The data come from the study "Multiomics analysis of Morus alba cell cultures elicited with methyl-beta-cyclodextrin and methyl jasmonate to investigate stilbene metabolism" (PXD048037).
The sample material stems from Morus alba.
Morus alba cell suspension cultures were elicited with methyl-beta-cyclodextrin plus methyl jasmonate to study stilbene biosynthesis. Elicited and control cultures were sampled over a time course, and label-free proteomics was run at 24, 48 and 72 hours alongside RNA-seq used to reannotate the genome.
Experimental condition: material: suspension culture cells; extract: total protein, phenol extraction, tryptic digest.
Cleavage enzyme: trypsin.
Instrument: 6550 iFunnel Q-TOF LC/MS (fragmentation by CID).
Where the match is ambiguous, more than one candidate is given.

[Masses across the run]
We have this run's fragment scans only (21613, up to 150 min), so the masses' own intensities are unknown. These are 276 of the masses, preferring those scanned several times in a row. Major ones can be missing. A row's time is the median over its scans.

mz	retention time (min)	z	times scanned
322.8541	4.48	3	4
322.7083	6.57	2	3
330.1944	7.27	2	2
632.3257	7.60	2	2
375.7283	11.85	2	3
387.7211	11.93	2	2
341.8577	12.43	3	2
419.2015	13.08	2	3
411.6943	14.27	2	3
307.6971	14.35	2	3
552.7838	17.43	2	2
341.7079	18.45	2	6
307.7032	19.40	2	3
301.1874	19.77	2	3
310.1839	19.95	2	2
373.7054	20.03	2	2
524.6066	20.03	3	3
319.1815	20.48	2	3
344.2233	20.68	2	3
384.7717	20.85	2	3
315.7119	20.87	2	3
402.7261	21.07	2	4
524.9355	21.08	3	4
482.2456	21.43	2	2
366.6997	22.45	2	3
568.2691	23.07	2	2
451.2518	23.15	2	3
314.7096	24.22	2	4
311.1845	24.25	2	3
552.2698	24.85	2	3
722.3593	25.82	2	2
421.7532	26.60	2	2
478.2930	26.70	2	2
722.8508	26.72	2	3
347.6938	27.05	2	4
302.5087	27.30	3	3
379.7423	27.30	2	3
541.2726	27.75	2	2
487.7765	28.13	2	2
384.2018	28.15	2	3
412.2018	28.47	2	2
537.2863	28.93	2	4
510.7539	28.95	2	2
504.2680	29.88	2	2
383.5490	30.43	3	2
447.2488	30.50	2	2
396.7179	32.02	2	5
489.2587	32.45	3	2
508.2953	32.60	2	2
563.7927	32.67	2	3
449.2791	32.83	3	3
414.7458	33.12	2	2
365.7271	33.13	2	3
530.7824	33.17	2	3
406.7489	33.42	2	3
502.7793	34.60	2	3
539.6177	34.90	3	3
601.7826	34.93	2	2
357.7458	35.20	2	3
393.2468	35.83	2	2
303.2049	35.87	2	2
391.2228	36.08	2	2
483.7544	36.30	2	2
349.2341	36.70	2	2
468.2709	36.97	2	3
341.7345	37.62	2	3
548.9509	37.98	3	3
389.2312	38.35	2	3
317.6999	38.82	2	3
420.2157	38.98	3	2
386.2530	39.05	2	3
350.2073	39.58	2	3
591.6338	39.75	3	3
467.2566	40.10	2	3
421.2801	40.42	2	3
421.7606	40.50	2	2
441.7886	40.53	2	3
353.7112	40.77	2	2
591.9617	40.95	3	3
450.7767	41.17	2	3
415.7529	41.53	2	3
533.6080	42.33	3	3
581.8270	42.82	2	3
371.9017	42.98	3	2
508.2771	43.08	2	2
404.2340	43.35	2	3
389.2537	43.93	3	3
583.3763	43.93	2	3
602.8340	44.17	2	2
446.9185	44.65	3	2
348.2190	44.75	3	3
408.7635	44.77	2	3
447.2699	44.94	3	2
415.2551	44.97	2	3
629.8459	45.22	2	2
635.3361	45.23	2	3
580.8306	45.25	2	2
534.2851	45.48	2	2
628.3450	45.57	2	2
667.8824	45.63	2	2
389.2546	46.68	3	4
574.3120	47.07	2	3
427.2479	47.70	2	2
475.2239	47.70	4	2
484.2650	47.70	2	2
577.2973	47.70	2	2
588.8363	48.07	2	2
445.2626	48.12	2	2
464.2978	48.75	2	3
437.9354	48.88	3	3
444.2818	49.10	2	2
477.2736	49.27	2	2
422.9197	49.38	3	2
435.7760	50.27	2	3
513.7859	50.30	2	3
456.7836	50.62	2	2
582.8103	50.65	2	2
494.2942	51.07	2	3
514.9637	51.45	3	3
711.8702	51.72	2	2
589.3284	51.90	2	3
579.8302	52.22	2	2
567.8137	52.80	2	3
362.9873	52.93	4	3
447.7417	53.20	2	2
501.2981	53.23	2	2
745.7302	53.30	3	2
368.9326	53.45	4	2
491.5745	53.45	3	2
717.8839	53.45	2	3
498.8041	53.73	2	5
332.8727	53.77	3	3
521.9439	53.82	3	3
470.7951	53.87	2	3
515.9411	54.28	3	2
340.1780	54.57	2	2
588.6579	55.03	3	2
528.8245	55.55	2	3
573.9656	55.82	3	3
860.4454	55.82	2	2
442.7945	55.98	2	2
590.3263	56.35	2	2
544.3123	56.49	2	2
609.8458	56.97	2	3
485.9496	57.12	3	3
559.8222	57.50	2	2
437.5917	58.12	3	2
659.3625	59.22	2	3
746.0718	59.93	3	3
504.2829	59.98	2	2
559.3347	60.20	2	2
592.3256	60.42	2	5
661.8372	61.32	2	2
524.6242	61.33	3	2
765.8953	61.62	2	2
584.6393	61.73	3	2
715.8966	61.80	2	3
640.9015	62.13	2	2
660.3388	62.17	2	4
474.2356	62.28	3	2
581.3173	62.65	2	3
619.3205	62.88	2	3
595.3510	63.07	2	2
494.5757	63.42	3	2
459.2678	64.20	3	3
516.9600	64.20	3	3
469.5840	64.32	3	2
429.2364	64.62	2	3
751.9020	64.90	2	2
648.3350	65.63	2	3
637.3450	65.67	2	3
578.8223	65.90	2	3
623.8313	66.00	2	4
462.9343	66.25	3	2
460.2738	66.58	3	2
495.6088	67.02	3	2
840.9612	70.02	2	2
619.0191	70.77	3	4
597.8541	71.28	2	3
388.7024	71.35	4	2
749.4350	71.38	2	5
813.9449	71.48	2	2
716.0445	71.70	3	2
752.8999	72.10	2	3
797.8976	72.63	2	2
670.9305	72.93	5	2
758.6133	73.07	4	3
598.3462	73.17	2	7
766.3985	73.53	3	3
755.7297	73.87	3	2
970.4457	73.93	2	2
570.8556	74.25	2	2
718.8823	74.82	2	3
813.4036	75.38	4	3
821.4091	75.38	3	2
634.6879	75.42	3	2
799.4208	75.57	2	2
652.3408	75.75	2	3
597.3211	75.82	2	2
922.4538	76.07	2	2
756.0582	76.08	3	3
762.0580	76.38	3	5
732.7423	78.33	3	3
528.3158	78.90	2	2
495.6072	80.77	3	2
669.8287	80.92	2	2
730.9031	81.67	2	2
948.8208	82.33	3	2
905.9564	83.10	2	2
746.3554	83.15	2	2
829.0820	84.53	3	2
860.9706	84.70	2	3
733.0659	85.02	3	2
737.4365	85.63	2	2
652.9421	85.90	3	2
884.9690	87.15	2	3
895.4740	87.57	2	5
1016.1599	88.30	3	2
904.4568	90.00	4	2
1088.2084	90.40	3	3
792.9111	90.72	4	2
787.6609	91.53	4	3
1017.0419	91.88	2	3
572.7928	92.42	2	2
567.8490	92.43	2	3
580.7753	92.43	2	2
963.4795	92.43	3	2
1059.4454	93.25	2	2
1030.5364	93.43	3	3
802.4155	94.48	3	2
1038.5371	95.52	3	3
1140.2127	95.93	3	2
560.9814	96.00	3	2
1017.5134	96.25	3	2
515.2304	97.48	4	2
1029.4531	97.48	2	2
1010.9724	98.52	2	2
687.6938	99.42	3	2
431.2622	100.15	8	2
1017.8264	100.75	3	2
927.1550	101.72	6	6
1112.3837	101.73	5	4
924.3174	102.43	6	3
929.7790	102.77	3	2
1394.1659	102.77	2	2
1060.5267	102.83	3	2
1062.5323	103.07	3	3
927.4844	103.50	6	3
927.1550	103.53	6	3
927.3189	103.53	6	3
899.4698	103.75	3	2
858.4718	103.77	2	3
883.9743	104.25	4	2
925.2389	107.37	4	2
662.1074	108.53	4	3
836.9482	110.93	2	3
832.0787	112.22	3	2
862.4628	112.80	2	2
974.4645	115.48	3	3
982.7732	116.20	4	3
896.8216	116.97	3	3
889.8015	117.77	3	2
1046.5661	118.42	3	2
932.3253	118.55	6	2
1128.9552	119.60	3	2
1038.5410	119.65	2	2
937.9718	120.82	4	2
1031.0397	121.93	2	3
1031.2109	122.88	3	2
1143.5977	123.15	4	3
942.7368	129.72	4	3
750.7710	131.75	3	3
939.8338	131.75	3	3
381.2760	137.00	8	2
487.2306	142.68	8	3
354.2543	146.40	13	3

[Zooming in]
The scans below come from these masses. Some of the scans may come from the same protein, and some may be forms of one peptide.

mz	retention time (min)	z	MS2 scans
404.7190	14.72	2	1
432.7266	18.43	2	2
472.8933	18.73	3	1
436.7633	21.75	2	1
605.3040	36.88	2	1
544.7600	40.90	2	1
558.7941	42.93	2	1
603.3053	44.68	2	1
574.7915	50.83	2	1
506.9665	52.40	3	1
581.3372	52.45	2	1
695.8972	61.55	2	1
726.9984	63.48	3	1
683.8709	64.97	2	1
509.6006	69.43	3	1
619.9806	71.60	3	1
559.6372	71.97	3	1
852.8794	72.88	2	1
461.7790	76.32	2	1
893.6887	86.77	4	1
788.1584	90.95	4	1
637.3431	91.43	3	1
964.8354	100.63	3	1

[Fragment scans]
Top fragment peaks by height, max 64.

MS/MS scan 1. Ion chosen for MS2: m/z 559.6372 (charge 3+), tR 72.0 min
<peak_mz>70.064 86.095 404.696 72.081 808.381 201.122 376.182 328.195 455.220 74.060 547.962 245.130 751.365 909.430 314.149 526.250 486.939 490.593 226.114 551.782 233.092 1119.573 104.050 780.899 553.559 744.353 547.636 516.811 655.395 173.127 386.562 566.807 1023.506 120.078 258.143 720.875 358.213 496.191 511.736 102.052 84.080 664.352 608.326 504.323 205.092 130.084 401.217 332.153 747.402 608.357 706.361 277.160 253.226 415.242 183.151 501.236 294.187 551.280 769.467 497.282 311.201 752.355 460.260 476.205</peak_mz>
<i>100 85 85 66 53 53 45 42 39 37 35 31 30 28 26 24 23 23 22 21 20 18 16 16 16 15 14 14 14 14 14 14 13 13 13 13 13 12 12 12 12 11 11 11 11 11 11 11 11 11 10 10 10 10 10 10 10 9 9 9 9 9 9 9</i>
Labelled peaks: 74.060 -> y1++ +K | 526.250 -> y4 +YSE | 751.365 -> y6 +PQ | 376.182 -> y6++ | 808.381 -> y7 +G | 404.696 -> y7++ | 909.430 -> y8 +T | 455.220 -> y8++ | 1119.573 -> y10 +PL | 201.122 -> b2 +VT | 655.395 -> b6 | 130.084 -> y1-NH3 | 258.143 -> y2-H2O | 551.280 -> y10-H2O++ | 551.782 -> y10-NH3++ | 608.326 -> y11-NH3++ | 780.899 -> y14-NH3++ | 314.149 -> b3-H2O | 173.127 -> a2 | 245.130 -> internal MI | 358.213 -> internal MIL | 70.064 -> imm(P) | 72.081 -> imm(V) | 84.080 -> imm(K-NH3) | 86.095 -> imm(L/I) | 104.050 -> imm(M)
Proposed sequence: VTMILPLTGPQYSEK (confidence 99%)

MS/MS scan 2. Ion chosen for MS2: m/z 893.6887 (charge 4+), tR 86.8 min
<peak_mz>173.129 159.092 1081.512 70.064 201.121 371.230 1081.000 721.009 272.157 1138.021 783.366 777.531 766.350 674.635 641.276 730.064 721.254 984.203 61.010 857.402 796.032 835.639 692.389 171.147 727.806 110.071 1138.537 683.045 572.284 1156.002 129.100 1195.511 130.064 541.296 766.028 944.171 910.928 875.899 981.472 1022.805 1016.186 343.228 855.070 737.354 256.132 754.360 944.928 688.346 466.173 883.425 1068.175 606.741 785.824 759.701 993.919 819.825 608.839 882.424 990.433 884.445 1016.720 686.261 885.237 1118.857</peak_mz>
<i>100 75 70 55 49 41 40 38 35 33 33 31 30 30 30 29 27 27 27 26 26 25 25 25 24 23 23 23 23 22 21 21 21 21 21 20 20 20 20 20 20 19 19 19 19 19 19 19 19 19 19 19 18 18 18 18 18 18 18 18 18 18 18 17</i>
Labelled peaks: 641.276 -> y5 | 754.360 -> y6 +L | 70.064 -> imm(P) | 110.071 -> imm(H) | 159.092 -> imm(W)
Proposed sequence: IHDLIGIHTDVPAPDMGTNAQTM[+15.9949]AWILDEYSK via the M+3 peak (confidence 25%) or IHDLIGIHTDVPAPDM[+15.9949]GTNAQTMAWILDEYSK via the M+3 peak (confidence 5%) or other (confidence 70%)

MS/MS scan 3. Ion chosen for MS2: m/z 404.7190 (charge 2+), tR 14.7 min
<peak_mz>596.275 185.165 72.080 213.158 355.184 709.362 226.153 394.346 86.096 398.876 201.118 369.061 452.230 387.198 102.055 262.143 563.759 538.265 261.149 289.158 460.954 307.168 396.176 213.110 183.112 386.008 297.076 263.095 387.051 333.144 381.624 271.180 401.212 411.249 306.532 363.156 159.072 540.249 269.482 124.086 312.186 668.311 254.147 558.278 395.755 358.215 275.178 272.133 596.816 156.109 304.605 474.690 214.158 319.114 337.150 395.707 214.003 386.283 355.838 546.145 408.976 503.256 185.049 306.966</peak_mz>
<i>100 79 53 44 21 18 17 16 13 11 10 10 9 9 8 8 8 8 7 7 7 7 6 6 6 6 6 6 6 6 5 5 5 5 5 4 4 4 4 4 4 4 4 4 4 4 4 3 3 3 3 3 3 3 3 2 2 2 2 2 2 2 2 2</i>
Labelled peaks: 289.158 -> y3 +GGR | 452.230 -> y4 +Y | 596.275 -> y6 +GS | 709.362 -> y7 +I | 355.184 -> y7++ | 213.158 -> b2 +VI | 272.133 -> y3-NH3 | 185.165 -> a2 | 395.707 -> parent-H2O++ | 72.080 -> imm(V) | 86.096 -> imm(L/I)
Proposed sequence: VIGSYGGR (confidence 80%) or other (confidence 20%)

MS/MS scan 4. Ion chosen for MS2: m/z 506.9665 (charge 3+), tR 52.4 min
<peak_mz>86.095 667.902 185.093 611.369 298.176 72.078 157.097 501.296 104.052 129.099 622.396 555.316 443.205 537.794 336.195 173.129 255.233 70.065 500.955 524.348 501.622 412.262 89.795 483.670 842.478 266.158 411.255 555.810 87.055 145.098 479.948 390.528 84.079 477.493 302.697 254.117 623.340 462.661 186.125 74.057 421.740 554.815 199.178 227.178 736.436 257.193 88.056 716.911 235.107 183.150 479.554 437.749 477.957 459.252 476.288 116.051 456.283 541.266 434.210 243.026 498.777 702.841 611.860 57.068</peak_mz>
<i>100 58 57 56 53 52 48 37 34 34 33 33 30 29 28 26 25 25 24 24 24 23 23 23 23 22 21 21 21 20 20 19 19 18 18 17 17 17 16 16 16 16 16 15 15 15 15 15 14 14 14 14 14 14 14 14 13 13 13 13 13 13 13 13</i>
Labelled peaks: 412.262 -> y3 +HKK | 622.396 -> y5 +PI | 736.436 -> y6 +N | 554.815 -> y9++ +LQM | 611.369 -> y10++ +L | 667.902 -> y11++ +L | 185.093 -> b2 +SP | 298.176 -> b3 +L | 411.255 -> b4 +L | 524.348 -> b5 +L | 157.097 -> a2 | 500.955 -> parent-H2O+++ | 501.296 -> parent-NH3+++ | 266.158 -> internal HK | 70.065 -> imm(P) | 84.079 -> imm(K-NH3) | 86.095 -> imm(L/I) | 87.055 -> imm(N) | 104.052 -> imm(M)
Proposed sequence: SPLLLQMNPIHKK (confidence 99%)

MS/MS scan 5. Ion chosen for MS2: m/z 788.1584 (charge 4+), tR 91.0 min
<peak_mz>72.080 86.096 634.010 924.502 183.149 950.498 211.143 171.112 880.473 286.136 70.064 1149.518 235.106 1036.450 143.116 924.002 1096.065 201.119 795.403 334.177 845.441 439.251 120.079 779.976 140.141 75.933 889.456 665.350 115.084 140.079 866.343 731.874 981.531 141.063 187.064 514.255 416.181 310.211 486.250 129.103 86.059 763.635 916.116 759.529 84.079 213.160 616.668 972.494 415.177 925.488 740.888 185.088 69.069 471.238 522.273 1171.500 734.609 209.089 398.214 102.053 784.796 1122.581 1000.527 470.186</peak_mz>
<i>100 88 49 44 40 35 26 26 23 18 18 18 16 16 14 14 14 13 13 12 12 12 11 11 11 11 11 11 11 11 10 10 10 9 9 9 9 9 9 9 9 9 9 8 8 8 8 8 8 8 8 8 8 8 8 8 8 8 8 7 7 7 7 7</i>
Labelled peaks: nothing assigned
Proposed sequence: no confident match

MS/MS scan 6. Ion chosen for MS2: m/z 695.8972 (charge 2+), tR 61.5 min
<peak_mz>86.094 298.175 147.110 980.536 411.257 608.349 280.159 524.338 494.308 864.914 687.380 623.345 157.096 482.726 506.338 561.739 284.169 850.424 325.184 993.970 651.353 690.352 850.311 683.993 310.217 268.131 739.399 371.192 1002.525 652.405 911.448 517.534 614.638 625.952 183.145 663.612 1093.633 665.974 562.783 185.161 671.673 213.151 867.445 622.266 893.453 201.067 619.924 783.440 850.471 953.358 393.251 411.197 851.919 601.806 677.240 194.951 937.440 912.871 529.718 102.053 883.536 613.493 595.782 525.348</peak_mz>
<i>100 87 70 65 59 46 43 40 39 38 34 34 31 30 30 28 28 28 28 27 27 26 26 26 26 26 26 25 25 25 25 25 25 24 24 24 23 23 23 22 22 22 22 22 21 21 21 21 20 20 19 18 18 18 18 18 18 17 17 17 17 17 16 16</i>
Against scan 4, this peptide measures about 128.10 Da lighter. Recurring here: scan 4's b3, b4 and b5. Shifted by that mass: that scan's y3 to 284.169 (y2 here), y5 to 494.308 (y4 here), y6 to 608.349 (y5 here).
Labelled peaks: 147.110 -> y1 +K | 284.169 -> y2 +H | 494.308 -> y4 +PI | 608.349 -> y5 +N | 739.399 -> y6 +M | 867.445 -> y7 +Q | 980.536 -> y8 +L | 1093.633 -> y9 +L | 298.175 -> b3 +SPL | 411.257 -> b4 +L | 524.338 -> b5 +L | 652.405 -> b6 +Q | 783.440 -> b7 +M | 850.424 -> y7-NH3 | 393.251 -> b4-H2O | 506.338 -> b5-H2O | 157.096 -> a2 | 687.380 -> parent-NH3++ | 325.184 -> internal NPI | 86.094 -> imm(L/I)
Proposed sequence: SPLLLQMNPIHK (confidence 99%)

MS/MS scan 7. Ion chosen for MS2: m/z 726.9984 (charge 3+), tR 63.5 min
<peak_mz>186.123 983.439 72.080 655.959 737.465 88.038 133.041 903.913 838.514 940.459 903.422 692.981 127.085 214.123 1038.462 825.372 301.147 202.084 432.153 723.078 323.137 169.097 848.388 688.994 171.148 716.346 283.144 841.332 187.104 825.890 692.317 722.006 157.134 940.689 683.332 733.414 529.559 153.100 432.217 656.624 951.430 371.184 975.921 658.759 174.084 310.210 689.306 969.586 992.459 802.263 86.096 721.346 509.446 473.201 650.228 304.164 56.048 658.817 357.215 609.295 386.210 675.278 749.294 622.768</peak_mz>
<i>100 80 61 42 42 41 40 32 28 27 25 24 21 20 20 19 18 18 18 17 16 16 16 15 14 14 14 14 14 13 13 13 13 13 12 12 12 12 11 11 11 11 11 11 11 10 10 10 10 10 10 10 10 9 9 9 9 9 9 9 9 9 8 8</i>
Labelled peaks: 675.278 -> y5 | 609.295 -> y11++ | 825.372 -> y15++ | 903.422 -> y17++ +GV | 983.439 -> y18++ +C[+57.0215] | 655.959 -> y18+++ | 214.123 -> b2 +NV | 186.123 -> a2 | 432.153 -> internal C[+57.0215]GVD | 72.080 -> imm(V) | 86.096 -> imm(L/I) | 88.038 -> imm(D) | 133.041 -> imm(C(cam))
Proposed sequence: NVC[+57.0215]GVDSMVSTVAALHM[+15.9949]EDK (confidence 90%)

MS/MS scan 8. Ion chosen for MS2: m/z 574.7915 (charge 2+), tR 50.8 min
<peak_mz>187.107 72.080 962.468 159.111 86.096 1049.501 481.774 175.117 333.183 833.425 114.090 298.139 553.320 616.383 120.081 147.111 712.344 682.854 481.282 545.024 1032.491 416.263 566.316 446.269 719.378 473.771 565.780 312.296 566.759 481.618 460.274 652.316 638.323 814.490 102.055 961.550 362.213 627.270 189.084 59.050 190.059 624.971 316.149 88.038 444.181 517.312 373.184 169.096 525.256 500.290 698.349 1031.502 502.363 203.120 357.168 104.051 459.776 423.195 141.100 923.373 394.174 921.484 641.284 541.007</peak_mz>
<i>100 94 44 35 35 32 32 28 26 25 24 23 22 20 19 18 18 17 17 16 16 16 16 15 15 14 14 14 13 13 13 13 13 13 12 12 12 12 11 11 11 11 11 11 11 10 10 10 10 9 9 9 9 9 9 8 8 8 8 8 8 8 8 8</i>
Labelled peaks: 147.111 -> y1 +K | 333.183 -> y2 +W | 446.269 -> y3 +I | 517.312 -> y4 +A | 616.383 -> y5 +V | 719.378 -> y6 +C | 833.425 -> y7 +N | 962.468 -> y8 +E | 1049.501 -> y9 +S | 525.256 -> y9++ | 187.107 -> b2 +VS | 316.149 -> b3 +E | 500.290 -> y4-NH3 | 1031.502 -> y9-H2O | 1032.491 -> y9-NH3 | 169.096 -> b2-H2O | 298.139 -> b3-H2O | 159.111 -> a2 | 565.780 -> parent-H2O++ | 72.080 -> imm(V) | 86.096 -> imm(L/I) | 102.055 -> imm(E)
Proposed sequence: VSENCVAIWK (confidence 99%)

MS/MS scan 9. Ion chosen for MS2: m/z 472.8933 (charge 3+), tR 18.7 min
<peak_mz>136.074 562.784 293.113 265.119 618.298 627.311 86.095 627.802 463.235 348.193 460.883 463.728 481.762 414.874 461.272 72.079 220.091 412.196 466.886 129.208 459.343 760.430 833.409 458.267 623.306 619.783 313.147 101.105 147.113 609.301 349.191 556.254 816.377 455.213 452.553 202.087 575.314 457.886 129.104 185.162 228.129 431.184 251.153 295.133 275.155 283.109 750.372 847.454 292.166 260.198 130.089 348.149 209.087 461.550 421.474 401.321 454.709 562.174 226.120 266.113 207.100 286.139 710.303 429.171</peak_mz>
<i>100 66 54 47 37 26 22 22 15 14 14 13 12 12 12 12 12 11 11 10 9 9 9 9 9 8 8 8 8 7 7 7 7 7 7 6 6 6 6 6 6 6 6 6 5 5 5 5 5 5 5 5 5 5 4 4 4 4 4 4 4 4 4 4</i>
Labelled peaks: 147.113 -> y1 +K | 348.193 -> y3 +SN | 461.272 -> y4 +L | 575.314 -> y5 +N | 833.409 -> y7 +EE | 562.784 -> y9++ +YK | 627.311 -> y10++ +E | 293.113 -> b2 +YE | 129.104 -> y1-H2O | 816.377 -> y7-NH3 | 618.298 -> y10-H2O++ | 348.149 -> b5-H2O++ | 265.119 -> a2 | 466.886 -> parent-H2O+++ | 292.166 -> internal YK | 86.095 -> imm(L/I) | 136.074 -> imm(Y)
Proposed sequence: YEYKEENLSNK (confidence 99%)

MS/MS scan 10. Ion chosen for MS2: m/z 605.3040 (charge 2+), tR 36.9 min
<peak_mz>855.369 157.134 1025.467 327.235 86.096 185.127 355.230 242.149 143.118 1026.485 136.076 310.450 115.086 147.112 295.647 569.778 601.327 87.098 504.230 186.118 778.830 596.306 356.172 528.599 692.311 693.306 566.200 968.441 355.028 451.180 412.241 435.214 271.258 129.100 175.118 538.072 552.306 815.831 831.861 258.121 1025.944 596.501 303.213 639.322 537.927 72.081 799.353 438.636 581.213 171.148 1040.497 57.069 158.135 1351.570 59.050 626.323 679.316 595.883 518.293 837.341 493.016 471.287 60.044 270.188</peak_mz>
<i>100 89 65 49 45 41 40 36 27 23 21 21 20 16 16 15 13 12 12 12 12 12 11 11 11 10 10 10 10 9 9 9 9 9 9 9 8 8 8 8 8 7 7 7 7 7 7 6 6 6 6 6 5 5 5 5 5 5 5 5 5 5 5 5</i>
Labelled peaks: 147.112 -> y1 +K | 692.311 -> y6 | 855.369 -> y7 +Y | 968.441 -> y8 +I | 1025.467 -> y9 +G | 569.778 -> y10++ +L | 185.127 -> b2 +AL | 242.149 -> b3 +G | 355.230 -> b4 +I | 518.293 -> b5 +Y | 129.100 -> y1-H2O | 837.341 -> y7-H2O | 504.230 -> y9-H2O++ | 601.327 -> b6-H2O | 157.134 -> a2 | 327.235 -> a4 | 596.306 -> parent-H2O++ | 451.180 -> internal YTDA | 86.096 -> imm(L/I) | 136.076 -> imm(Y)
Proposed sequence: ALGIYTDAEEK (confidence 99%)

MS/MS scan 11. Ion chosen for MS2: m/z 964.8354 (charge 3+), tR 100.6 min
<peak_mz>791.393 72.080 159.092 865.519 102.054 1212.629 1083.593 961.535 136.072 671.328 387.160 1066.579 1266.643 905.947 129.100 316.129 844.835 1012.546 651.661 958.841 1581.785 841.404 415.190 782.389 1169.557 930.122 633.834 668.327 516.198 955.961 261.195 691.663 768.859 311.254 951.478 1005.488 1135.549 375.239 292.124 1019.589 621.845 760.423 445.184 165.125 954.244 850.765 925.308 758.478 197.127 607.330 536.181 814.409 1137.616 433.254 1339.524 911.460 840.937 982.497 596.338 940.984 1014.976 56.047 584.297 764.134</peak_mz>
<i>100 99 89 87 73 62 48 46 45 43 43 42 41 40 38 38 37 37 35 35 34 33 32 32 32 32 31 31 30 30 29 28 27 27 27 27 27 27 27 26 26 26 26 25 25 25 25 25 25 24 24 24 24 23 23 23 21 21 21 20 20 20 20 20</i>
Labelled peaks: 865.519 -> y7 | 433.254 -> y7++ | 1012.546 -> y8 +M[+15.9949] | 1083.593 -> y9 +A | 1212.629 -> y10 +E | 671.328 -> b6 | 1066.579 -> b10 | 1137.616 -> b11 +A | 1266.643 -> b12 +E | 633.834 -> b12++ | 1581.785 -> b14 +WE | 791.393 -> b14++ | 840.937 -> b15++ +V | 940.984 -> b17++ +EA | 1019.589 -> y9-CH4SO | 782.389 -> b7-NH3 | 1005.488 -> b18-H2O++ | 958.841 -> parent-H2O+++ | 197.127 -> internal PV | 316.129 -> internal EW | 72.080 -> imm(V) | 102.054 -> imm(E) | 159.092 -> imm(W)
Proposed sequence: VDVDELKPVAAEWEVEAM[+15.9949]PTFLFLK (confidence 90%)

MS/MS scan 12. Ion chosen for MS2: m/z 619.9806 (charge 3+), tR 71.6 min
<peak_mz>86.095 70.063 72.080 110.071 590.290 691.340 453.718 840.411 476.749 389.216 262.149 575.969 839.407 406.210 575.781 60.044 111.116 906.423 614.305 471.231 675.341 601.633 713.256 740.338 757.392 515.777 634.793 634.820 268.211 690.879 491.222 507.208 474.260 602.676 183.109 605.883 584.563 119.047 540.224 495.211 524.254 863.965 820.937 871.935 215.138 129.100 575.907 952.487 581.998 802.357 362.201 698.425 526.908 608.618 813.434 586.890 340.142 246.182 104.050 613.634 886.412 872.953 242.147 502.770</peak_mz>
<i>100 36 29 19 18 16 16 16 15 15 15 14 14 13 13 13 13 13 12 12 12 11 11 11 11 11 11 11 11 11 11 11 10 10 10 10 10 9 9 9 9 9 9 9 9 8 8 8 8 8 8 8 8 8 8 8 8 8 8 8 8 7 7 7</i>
Labelled peaks: 262.149 -> y2 +SR | 491.222 -> y4 +ND | 590.290 -> y5 +V | 691.340 -> y6 +T | 906.423 -> y8 +SQ | 453.718 -> y8++ | 524.254 -> b5 | 740.338 -> b7 +LC | 839.407 -> b8 +V | 952.487 -> b9 +L | 476.749 -> b9++ | 634.820 -> b12++ +SQT | 802.357 -> y7-NH3 | 575.781 -> b11-NH3++ | 675.341 -> b13-H2O++ | 60.044 -> a1 | 614.305 -> parent-NH3+++ | 72.080 -> imm(V) | 86.095 -> imm(L/I) | 110.071 -> imm(H)
Proposed sequence: SLHDALCVLSQTVNDSR (confidence 90%)

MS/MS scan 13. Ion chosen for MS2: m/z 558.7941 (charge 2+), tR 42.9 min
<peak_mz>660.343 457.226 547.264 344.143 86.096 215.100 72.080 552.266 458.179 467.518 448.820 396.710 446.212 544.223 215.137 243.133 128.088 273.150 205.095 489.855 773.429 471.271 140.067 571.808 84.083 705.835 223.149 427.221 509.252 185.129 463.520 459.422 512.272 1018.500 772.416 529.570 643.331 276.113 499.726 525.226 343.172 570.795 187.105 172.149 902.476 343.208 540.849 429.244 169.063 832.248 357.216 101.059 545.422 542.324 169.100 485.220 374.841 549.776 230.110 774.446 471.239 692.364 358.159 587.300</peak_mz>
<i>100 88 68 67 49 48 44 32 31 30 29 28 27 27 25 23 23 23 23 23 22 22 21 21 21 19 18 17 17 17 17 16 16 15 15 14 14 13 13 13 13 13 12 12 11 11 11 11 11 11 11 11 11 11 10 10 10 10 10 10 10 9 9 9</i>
Labelled peaks: 343.208 -> y3 +APR | 446.212 -> y4 +C | 547.264 -> y5 +T | 660.343 -> y6 +I | 773.429 -> y7 +I | 902.476 -> y8 +E | 509.252 -> y9++ +D | 215.100 -> b2 +VD | 344.143 -> b3 +E | 457.226 -> b4 +I | 643.331 -> y6-NH3 | 187.105 -> a2 | 549.776 -> parent-H2O++ | 215.137 -> internal IT | 243.133 -> internal EI | 358.159 -> internal DEI | 471.239 -> internal DEII | 72.080 -> imm(V) | 86.096 -> imm(L/I)
Proposed sequence: VDEIITCAPR (confidence 90%)

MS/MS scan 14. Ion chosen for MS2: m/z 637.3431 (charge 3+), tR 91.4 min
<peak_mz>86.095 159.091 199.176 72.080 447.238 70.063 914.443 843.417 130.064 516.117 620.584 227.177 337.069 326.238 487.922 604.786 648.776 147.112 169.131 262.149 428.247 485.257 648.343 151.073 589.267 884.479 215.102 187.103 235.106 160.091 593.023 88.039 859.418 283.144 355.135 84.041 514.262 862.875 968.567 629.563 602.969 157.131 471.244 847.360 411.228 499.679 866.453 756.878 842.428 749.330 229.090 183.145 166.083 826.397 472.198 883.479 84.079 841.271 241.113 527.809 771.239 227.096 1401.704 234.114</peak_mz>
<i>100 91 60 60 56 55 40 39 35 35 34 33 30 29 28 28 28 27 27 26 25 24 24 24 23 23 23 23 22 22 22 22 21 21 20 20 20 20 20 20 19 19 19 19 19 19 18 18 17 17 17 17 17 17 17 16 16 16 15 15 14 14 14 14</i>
Labelled peaks: 147.112 -> y1 +K | 447.238 -> y3 +NW | 843.417 -> y7 | 914.443 -> y8 +A | 514.262 -> y9++ +L | 842.428 -> y14++ | 227.177 -> b2 +IL | 326.238 -> b3 +V | 883.479 -> b7 | 826.397 -> y7-NH3 | 866.453 -> b7-NH3 | 70.063 -> imm(P) | 72.080 -> imm(V) | 86.095 -> imm(L/I) | 159.091 -> imm(W)
Proposed sequence: ILVNAWWLANNPANWK (confidence 90%)

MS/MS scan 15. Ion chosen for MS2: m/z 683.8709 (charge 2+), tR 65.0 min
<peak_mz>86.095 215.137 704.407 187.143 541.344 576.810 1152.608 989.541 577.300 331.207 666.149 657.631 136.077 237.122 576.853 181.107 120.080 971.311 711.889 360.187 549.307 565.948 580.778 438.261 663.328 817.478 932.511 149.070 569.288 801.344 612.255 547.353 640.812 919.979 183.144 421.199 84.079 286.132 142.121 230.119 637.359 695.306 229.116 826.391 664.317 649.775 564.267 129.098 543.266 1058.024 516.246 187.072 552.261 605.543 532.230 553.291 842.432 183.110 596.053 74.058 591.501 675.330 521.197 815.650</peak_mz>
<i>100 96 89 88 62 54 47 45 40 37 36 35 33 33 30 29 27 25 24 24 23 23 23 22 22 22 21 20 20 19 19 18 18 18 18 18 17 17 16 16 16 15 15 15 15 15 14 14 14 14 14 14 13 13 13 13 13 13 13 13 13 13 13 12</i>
Labelled peaks: 331.207 -> y3 +GVR | 541.344 -> y5 +PL | 704.407 -> y6 +Y | 817.478 -> y7 +I | 932.511 -> y8 +D | 989.541 -> y9 +G | 1152.608 -> y10 +Y | 576.810 -> y10++ | 215.137 -> b2 +IT | 663.328 -> b6 | 826.391 -> b7 +Y | 360.187 -> b3-H2O | 532.230 -> b5-H2O | 187.143 -> a2 | 229.116 -> internal DI | 86.095 -> imm(L/I) | 136.077 -> imm(Y)
Proposed sequence: ITYGDIYPLGVR (confidence 99%)

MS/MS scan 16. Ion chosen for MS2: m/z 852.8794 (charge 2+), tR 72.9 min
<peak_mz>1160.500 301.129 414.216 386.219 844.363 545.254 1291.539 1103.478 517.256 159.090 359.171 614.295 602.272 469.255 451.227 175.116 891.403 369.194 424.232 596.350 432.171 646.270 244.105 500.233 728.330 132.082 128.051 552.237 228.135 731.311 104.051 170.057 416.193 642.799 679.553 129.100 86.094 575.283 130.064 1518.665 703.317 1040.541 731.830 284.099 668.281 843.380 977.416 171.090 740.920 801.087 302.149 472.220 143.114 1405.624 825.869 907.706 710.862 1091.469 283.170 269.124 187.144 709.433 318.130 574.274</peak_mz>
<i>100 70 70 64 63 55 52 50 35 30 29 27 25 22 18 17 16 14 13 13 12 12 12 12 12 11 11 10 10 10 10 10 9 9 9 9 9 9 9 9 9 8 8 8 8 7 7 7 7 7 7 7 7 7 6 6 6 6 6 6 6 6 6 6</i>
Labelled peaks: 175.116 -> y1 +R | 451.227 -> y3 +FE | 614.295 -> y4 +Y | 728.330 -> y5 +N | 891.403 -> y6 +Y | 1103.478 -> y8 +PD | 552.237 -> y8++ | 1160.500 -> y9 +G | 1291.539 -> y10 +M | 646.270 -> y10++ | 1518.665 -> y13 +GGL | 244.105 -> b2 +WG | 301.129 -> b3 +G | 414.216 -> b4 +L | 545.254 -> b5 +M | 602.272 -> b6 +G | 977.416 -> b9 +PDY | 1091.469 -> b10 +N | 386.219 -> a4 | 517.256 -> a5 | 844.363 -> parent-NH3++ | 228.135 -> internal GGL | 359.171 -> internal GGLM | 86.094 -> imm(L/I) | 104.051 -> imm(M) | 159.090 -> imm(W)
Proposed sequence: WGGLMGPDYNYFER (confidence 99%)

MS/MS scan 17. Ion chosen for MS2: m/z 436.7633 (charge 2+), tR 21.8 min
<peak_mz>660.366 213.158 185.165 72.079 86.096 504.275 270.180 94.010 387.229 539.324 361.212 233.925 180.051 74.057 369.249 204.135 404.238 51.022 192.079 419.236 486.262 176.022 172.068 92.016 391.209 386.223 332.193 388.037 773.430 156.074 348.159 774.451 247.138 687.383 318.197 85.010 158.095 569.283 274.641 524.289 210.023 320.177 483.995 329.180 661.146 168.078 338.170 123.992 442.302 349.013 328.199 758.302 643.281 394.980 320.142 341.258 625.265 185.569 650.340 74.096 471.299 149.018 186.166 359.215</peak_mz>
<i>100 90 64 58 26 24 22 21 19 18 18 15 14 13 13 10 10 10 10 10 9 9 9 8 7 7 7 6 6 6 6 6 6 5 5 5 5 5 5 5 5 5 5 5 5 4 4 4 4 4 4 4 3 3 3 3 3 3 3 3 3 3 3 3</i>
Labelled peaks: 204.135 -> y2 +GK | 332.193 -> y3 +Q | 504.275 -> y5 +TA | 660.366 -> y7 +GV | 387.229 -> y8++ +L | 213.158 -> b2 +VL | 270.180 -> b3 +G | 369.249 -> b4 +V | 486.262 -> y5-H2O | 185.165 -> a2 | 329.180 -> internal GVTA | 72.079 -> imm(V) | 86.096 -> imm(L/I)
Proposed sequence: VLGVTAQGK (confidence 95%)

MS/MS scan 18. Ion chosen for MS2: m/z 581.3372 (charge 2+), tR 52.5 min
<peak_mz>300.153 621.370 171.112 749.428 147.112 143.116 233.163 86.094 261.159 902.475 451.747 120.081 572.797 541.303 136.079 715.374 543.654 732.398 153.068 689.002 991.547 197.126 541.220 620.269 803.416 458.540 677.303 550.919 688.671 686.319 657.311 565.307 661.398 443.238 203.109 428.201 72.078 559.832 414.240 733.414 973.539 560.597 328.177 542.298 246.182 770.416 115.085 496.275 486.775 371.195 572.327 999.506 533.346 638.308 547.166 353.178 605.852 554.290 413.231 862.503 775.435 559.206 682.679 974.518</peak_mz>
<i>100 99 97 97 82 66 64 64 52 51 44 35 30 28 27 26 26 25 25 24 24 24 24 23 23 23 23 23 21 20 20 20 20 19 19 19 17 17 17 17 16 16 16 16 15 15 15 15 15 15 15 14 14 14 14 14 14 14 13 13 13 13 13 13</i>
Labelled peaks: 147.112 -> y1 +K | 246.182 -> y2 +V | 621.370 -> y5 +GK[+43.0058]F | 749.428 -> y6 +Q | 862.503 -> y7 +I | 991.547 -> y8 +E | 496.275 -> y8++ | 171.112 -> b2 +GL | 300.153 -> b3 +E | 413.231 -> b4 +I | 541.303 -> b5 +Q | 732.398 -> y6-NH3 | 973.539 -> y8-H2O | 974.518 -> y8-NH3 | 143.116 -> a2 | 572.327 -> parent-H2O++ | 72.078 -> imm(V) | 86.094 -> imm(L/I) | 120.081 -> imm(F)
Proposed sequence: GLEIQGK[+43.0058]FVK (confidence 90%)

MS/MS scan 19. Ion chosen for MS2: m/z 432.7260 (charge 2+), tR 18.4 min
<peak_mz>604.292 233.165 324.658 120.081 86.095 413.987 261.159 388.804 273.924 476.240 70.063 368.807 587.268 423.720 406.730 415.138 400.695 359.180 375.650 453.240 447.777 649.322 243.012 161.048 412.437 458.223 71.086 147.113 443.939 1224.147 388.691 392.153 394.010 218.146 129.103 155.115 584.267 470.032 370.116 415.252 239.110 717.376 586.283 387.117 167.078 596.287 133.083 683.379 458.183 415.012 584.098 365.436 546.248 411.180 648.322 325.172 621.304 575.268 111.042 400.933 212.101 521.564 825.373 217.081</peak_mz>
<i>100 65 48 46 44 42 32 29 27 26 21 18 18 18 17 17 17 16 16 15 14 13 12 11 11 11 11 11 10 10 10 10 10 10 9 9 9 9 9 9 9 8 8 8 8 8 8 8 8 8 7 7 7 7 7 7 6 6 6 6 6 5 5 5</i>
Labelled peaks: 147.113 -> y1 +K | 218.146 -> y2 +A | 476.240 -> y4 +EE | 604.292 -> y5 +Q | 717.376 -> y6 +L | 261.159 -> b2 +FL | 129.103 -> y1-H2O | 458.223 -> y4-H2O | 586.283 -> y5-H2O | 587.268 -> y5-NH3 | 233.165 -> a2 | 423.720 -> parent-H2O++ | 86.095 -> imm(L/I) | 120.081 -> imm(F)
Proposed sequence: FLQEEAK (confidence 98%)

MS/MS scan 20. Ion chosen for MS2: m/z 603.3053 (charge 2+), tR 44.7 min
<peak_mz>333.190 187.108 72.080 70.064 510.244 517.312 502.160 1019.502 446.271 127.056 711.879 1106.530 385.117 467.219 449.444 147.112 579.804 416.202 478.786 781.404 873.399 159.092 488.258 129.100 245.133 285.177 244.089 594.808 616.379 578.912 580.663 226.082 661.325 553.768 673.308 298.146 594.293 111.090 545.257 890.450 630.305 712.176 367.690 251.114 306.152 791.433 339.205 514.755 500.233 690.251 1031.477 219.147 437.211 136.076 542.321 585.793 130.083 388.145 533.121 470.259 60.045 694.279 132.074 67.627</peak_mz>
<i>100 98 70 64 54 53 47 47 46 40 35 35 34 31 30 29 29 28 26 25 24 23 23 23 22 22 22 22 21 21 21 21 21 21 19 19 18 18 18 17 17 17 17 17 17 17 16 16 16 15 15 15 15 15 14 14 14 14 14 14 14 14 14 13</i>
Relative to scan 8, the neutral mass is about 57.03 Da heavier. The peaks in common include that scan's b2, y1, y2, y3, y4 and y5. Moved by the same mass, divided by the ion's charge: that scan's y7 to 890.450, y8 to 1019.502, y9 to 1106.530, y9++ to 553.768.
Labelled peaks: 147.112 -> y1 +K | 333.190 -> y2 +W | 446.271 -> y3 +I | 517.312 -> y4 +A | 616.379 -> y5 +V | 890.450 -> y7 +NC[+57.0215] | 1019.502 -> y8 +E | 510.244 -> y8++ | 1106.530 -> y9 +S | 553.768 -> y9++ | 187.108 -> b2 +VS | 873.399 -> b8 | 129.100 -> y1-H2O | 437.211 -> y7-NH3++ | 545.257 -> y9-NH3++ | 594.293 -> parent-H2O++ | 60.045 -> imm(S) | 72.080 -> imm(V) | 159.092 -> imm(W)
Proposed sequence: VSENC[+57.0215]VAIWK (confidence 99%)

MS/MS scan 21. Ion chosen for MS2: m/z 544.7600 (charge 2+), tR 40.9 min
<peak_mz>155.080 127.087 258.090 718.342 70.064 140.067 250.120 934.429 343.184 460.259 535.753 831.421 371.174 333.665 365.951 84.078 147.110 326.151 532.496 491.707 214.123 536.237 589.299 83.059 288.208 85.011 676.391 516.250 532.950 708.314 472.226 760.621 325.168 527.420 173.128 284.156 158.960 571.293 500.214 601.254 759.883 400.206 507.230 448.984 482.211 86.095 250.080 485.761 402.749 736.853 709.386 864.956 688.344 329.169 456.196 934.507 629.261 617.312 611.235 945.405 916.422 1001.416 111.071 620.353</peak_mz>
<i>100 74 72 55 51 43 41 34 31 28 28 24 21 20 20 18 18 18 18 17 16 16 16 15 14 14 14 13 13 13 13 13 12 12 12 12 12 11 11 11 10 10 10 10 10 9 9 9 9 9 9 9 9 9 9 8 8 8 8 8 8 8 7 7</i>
Labelled peaks: 147.110 -> y1 +K | 250.120 -> y2 +C | 460.259 -> y4 +PI | 589.299 -> y5 +E | 718.342 -> y6 +E | 831.421 -> y7 +L | 934.429 -> y8 +C | 516.250 -> y9++ +P | 155.080 -> b2 +GP | 258.090 -> b3 +C | 371.174 -> b4 +L | 500.214 -> b5 +E | 629.261 -> b6 +E | 571.293 -> y5-H2O | 916.422 -> y8-H2O | 482.211 -> b5-H2O | 708.314 -> b7-H2O | 127.087 -> a2 | 535.753 -> parent-H2O++ | 536.237 -> parent-NH3++ | 70.064 -> imm(P) | 86.095 -> imm(L/I)
Proposed sequence: GPCLEEPICK (confidence 99%)

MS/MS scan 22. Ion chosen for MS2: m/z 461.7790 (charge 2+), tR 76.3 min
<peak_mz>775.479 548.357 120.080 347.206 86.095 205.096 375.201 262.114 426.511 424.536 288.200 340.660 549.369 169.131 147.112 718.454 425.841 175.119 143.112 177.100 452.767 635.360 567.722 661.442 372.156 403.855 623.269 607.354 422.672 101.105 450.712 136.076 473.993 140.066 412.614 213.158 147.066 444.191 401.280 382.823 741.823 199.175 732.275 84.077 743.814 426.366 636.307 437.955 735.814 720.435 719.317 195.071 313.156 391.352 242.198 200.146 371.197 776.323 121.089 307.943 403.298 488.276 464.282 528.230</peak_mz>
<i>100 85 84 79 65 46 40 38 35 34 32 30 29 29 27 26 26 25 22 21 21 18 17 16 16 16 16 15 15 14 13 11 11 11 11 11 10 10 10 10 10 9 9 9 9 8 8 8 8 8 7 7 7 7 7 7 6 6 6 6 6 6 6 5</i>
Labelled peaks: 175.119 -> y1 +R | 288.200 -> y2 +L | 401.280 -> y3 +L | 548.357 -> y4 +F | 661.442 -> y5 +I | 718.454 -> y6 +G | 775.479 -> y7 +G | 205.096 -> b2 +FG | 262.114 -> b3 +G | 375.201 -> b4 +I | 635.360 -> b6 +FL | 177.100 -> a2 | 347.206 -> a4 | 607.354 -> a6 | 452.767 -> parent-H2O++ | 86.095 -> imm(L/I) | 120.080 -> imm(F)
Proposed sequence: FGGIFLLR (confidence 99%)

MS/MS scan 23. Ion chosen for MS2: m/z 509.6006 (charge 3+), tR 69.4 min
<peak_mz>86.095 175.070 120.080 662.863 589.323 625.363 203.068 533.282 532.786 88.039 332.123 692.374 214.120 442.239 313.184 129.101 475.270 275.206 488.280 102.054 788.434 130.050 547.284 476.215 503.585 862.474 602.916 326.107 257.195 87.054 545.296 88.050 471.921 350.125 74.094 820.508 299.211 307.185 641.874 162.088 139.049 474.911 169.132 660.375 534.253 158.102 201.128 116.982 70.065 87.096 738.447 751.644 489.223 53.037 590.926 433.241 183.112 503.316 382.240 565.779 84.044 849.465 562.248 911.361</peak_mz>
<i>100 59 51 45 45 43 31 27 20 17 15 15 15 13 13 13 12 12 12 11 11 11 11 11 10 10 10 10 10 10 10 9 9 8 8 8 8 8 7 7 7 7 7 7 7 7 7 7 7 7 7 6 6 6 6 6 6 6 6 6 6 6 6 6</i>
Labelled peaks: 275.206 -> y2 +KK | 503.316 -> y4 +LD | 382.240 -> y6++ +FI | 820.508 -> y7 +G | 475.270 -> y8++ +E | 532.786 -> y9++ +D | 589.323 -> y10++ +L | 662.863 -> y11++ +F | 203.068 -> b2 +DS | 911.361 -> b8 | 129.101 -> y1-H2O | 257.195 -> y2-H2O | 332.123 -> b3-H2O | 88.039 -> a1 | 175.070 -> a2 | 503.585 -> parent-H2O+++ | 84.044 -> imm(E-H2O) | 86.095 -> imm(L/I) | 102.054 -> imm(E) | 120.080 -> imm(F)
Proposed sequence: DSFLDEGFILDKK (confidence 90%)

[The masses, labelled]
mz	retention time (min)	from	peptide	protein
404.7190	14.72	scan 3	VIGSYGGR (uncertain)	Succinate-semialdehyde dehydrogenase (Acetylating) (W9RCD5), if the peptide is right
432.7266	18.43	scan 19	FLQEEAK	C4H
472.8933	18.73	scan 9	YEYKEENLSNK	a variant or close relative of Glutathione S-transferase (W9RU43)
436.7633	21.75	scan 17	VLGVTAQGK	phosphoribosylamine--glycine ligase (W9R8C0)
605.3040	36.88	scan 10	ALGIYTDAEEK	CHI
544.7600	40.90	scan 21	GPCLEEPICK	PLAT domain-containing protein (W9RJ27)
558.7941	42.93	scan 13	VDEIITCAPR	CCT-beta (W9S424)
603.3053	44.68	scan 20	VSENC[+57.0215]VAIWK	CHI
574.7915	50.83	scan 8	VSENCVAIWK	CHI
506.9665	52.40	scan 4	SPLLLQMNPIHKK	Glutathione S-transferase (W9RU43)
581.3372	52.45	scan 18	GLEIQGK[+43.0058]FVK	CHI
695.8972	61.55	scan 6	SPLLLQMNPIHK	Glutathione S-transferase (W9RU43)
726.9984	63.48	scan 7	NVC[+57.0215]GVDSMVSTVAALHM[+15.9949]EDK	Cysteine proteinase 15A (W9S1N3)
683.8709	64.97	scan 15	ITYGDIYPLGVR	L-ascorbate oxidase-like protein (W9RW65)
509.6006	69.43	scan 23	DSFLDEGFILDKK	a variant or close relative of CCT-beta (W9S424)
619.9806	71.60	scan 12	SLHDALCVLSQTVNDSR	CCT-beta (W9S424)
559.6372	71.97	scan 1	VTMILPLTGPQYSEK	CHI
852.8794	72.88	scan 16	WGGLMGPDYNYFER	PLAT domain-containing protein (W9RJ27)
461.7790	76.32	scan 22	FGGIFLLR	C4H
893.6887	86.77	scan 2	IHDLIGIHTDVPAPDMGTNAQTM[+15.9949]AWILDEYSK via the M+3 peak (only a guess)	Glutamate dehydrogenase (W9S9M7), if the peptide is right
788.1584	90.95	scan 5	unlabelled	-
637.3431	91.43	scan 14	ILVNAWWLANNPANWK	C4H
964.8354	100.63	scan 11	VDVDELKPVAAEWEVEAM[+15.9949]PTFLFLK	Thioredoxin H-type 1 (W9S3Z3)

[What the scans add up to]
- Scans 1, 8, 10, 18 and 20: 4 peptides of Chalcone-flavonone isomerase family protein (CHI, I4CHN2, Morus alba). These scans cover residues 38-47 and 96-131 of its 219 residues.
- Scans 4, 6 and 9: 3 peptides of Glutathione S-transferase (L484_002960, W9RU43, Morus notabilis) or of its close relatives.
- Scans 12, 13 and 23: 3 peptides of CCT-beta (L484_011662, W9S424, Morus notabilis) or of its close relatives.
- Scans 14, 19 and 22: 3 peptides of Trans-cinnamate 4-monooxygenase (C4H, A0A068C5K8, Morus alba). These scans cover residues 65-72, 396-411 and 421-427 of its 505 residues.
- Scans 16 and 21: 2 peptides of PLAT domain-containing protein (L484_003952, W9RJ27, Morus notabilis). These scans cover residues 68-81 and 91-100 of its 190 residues.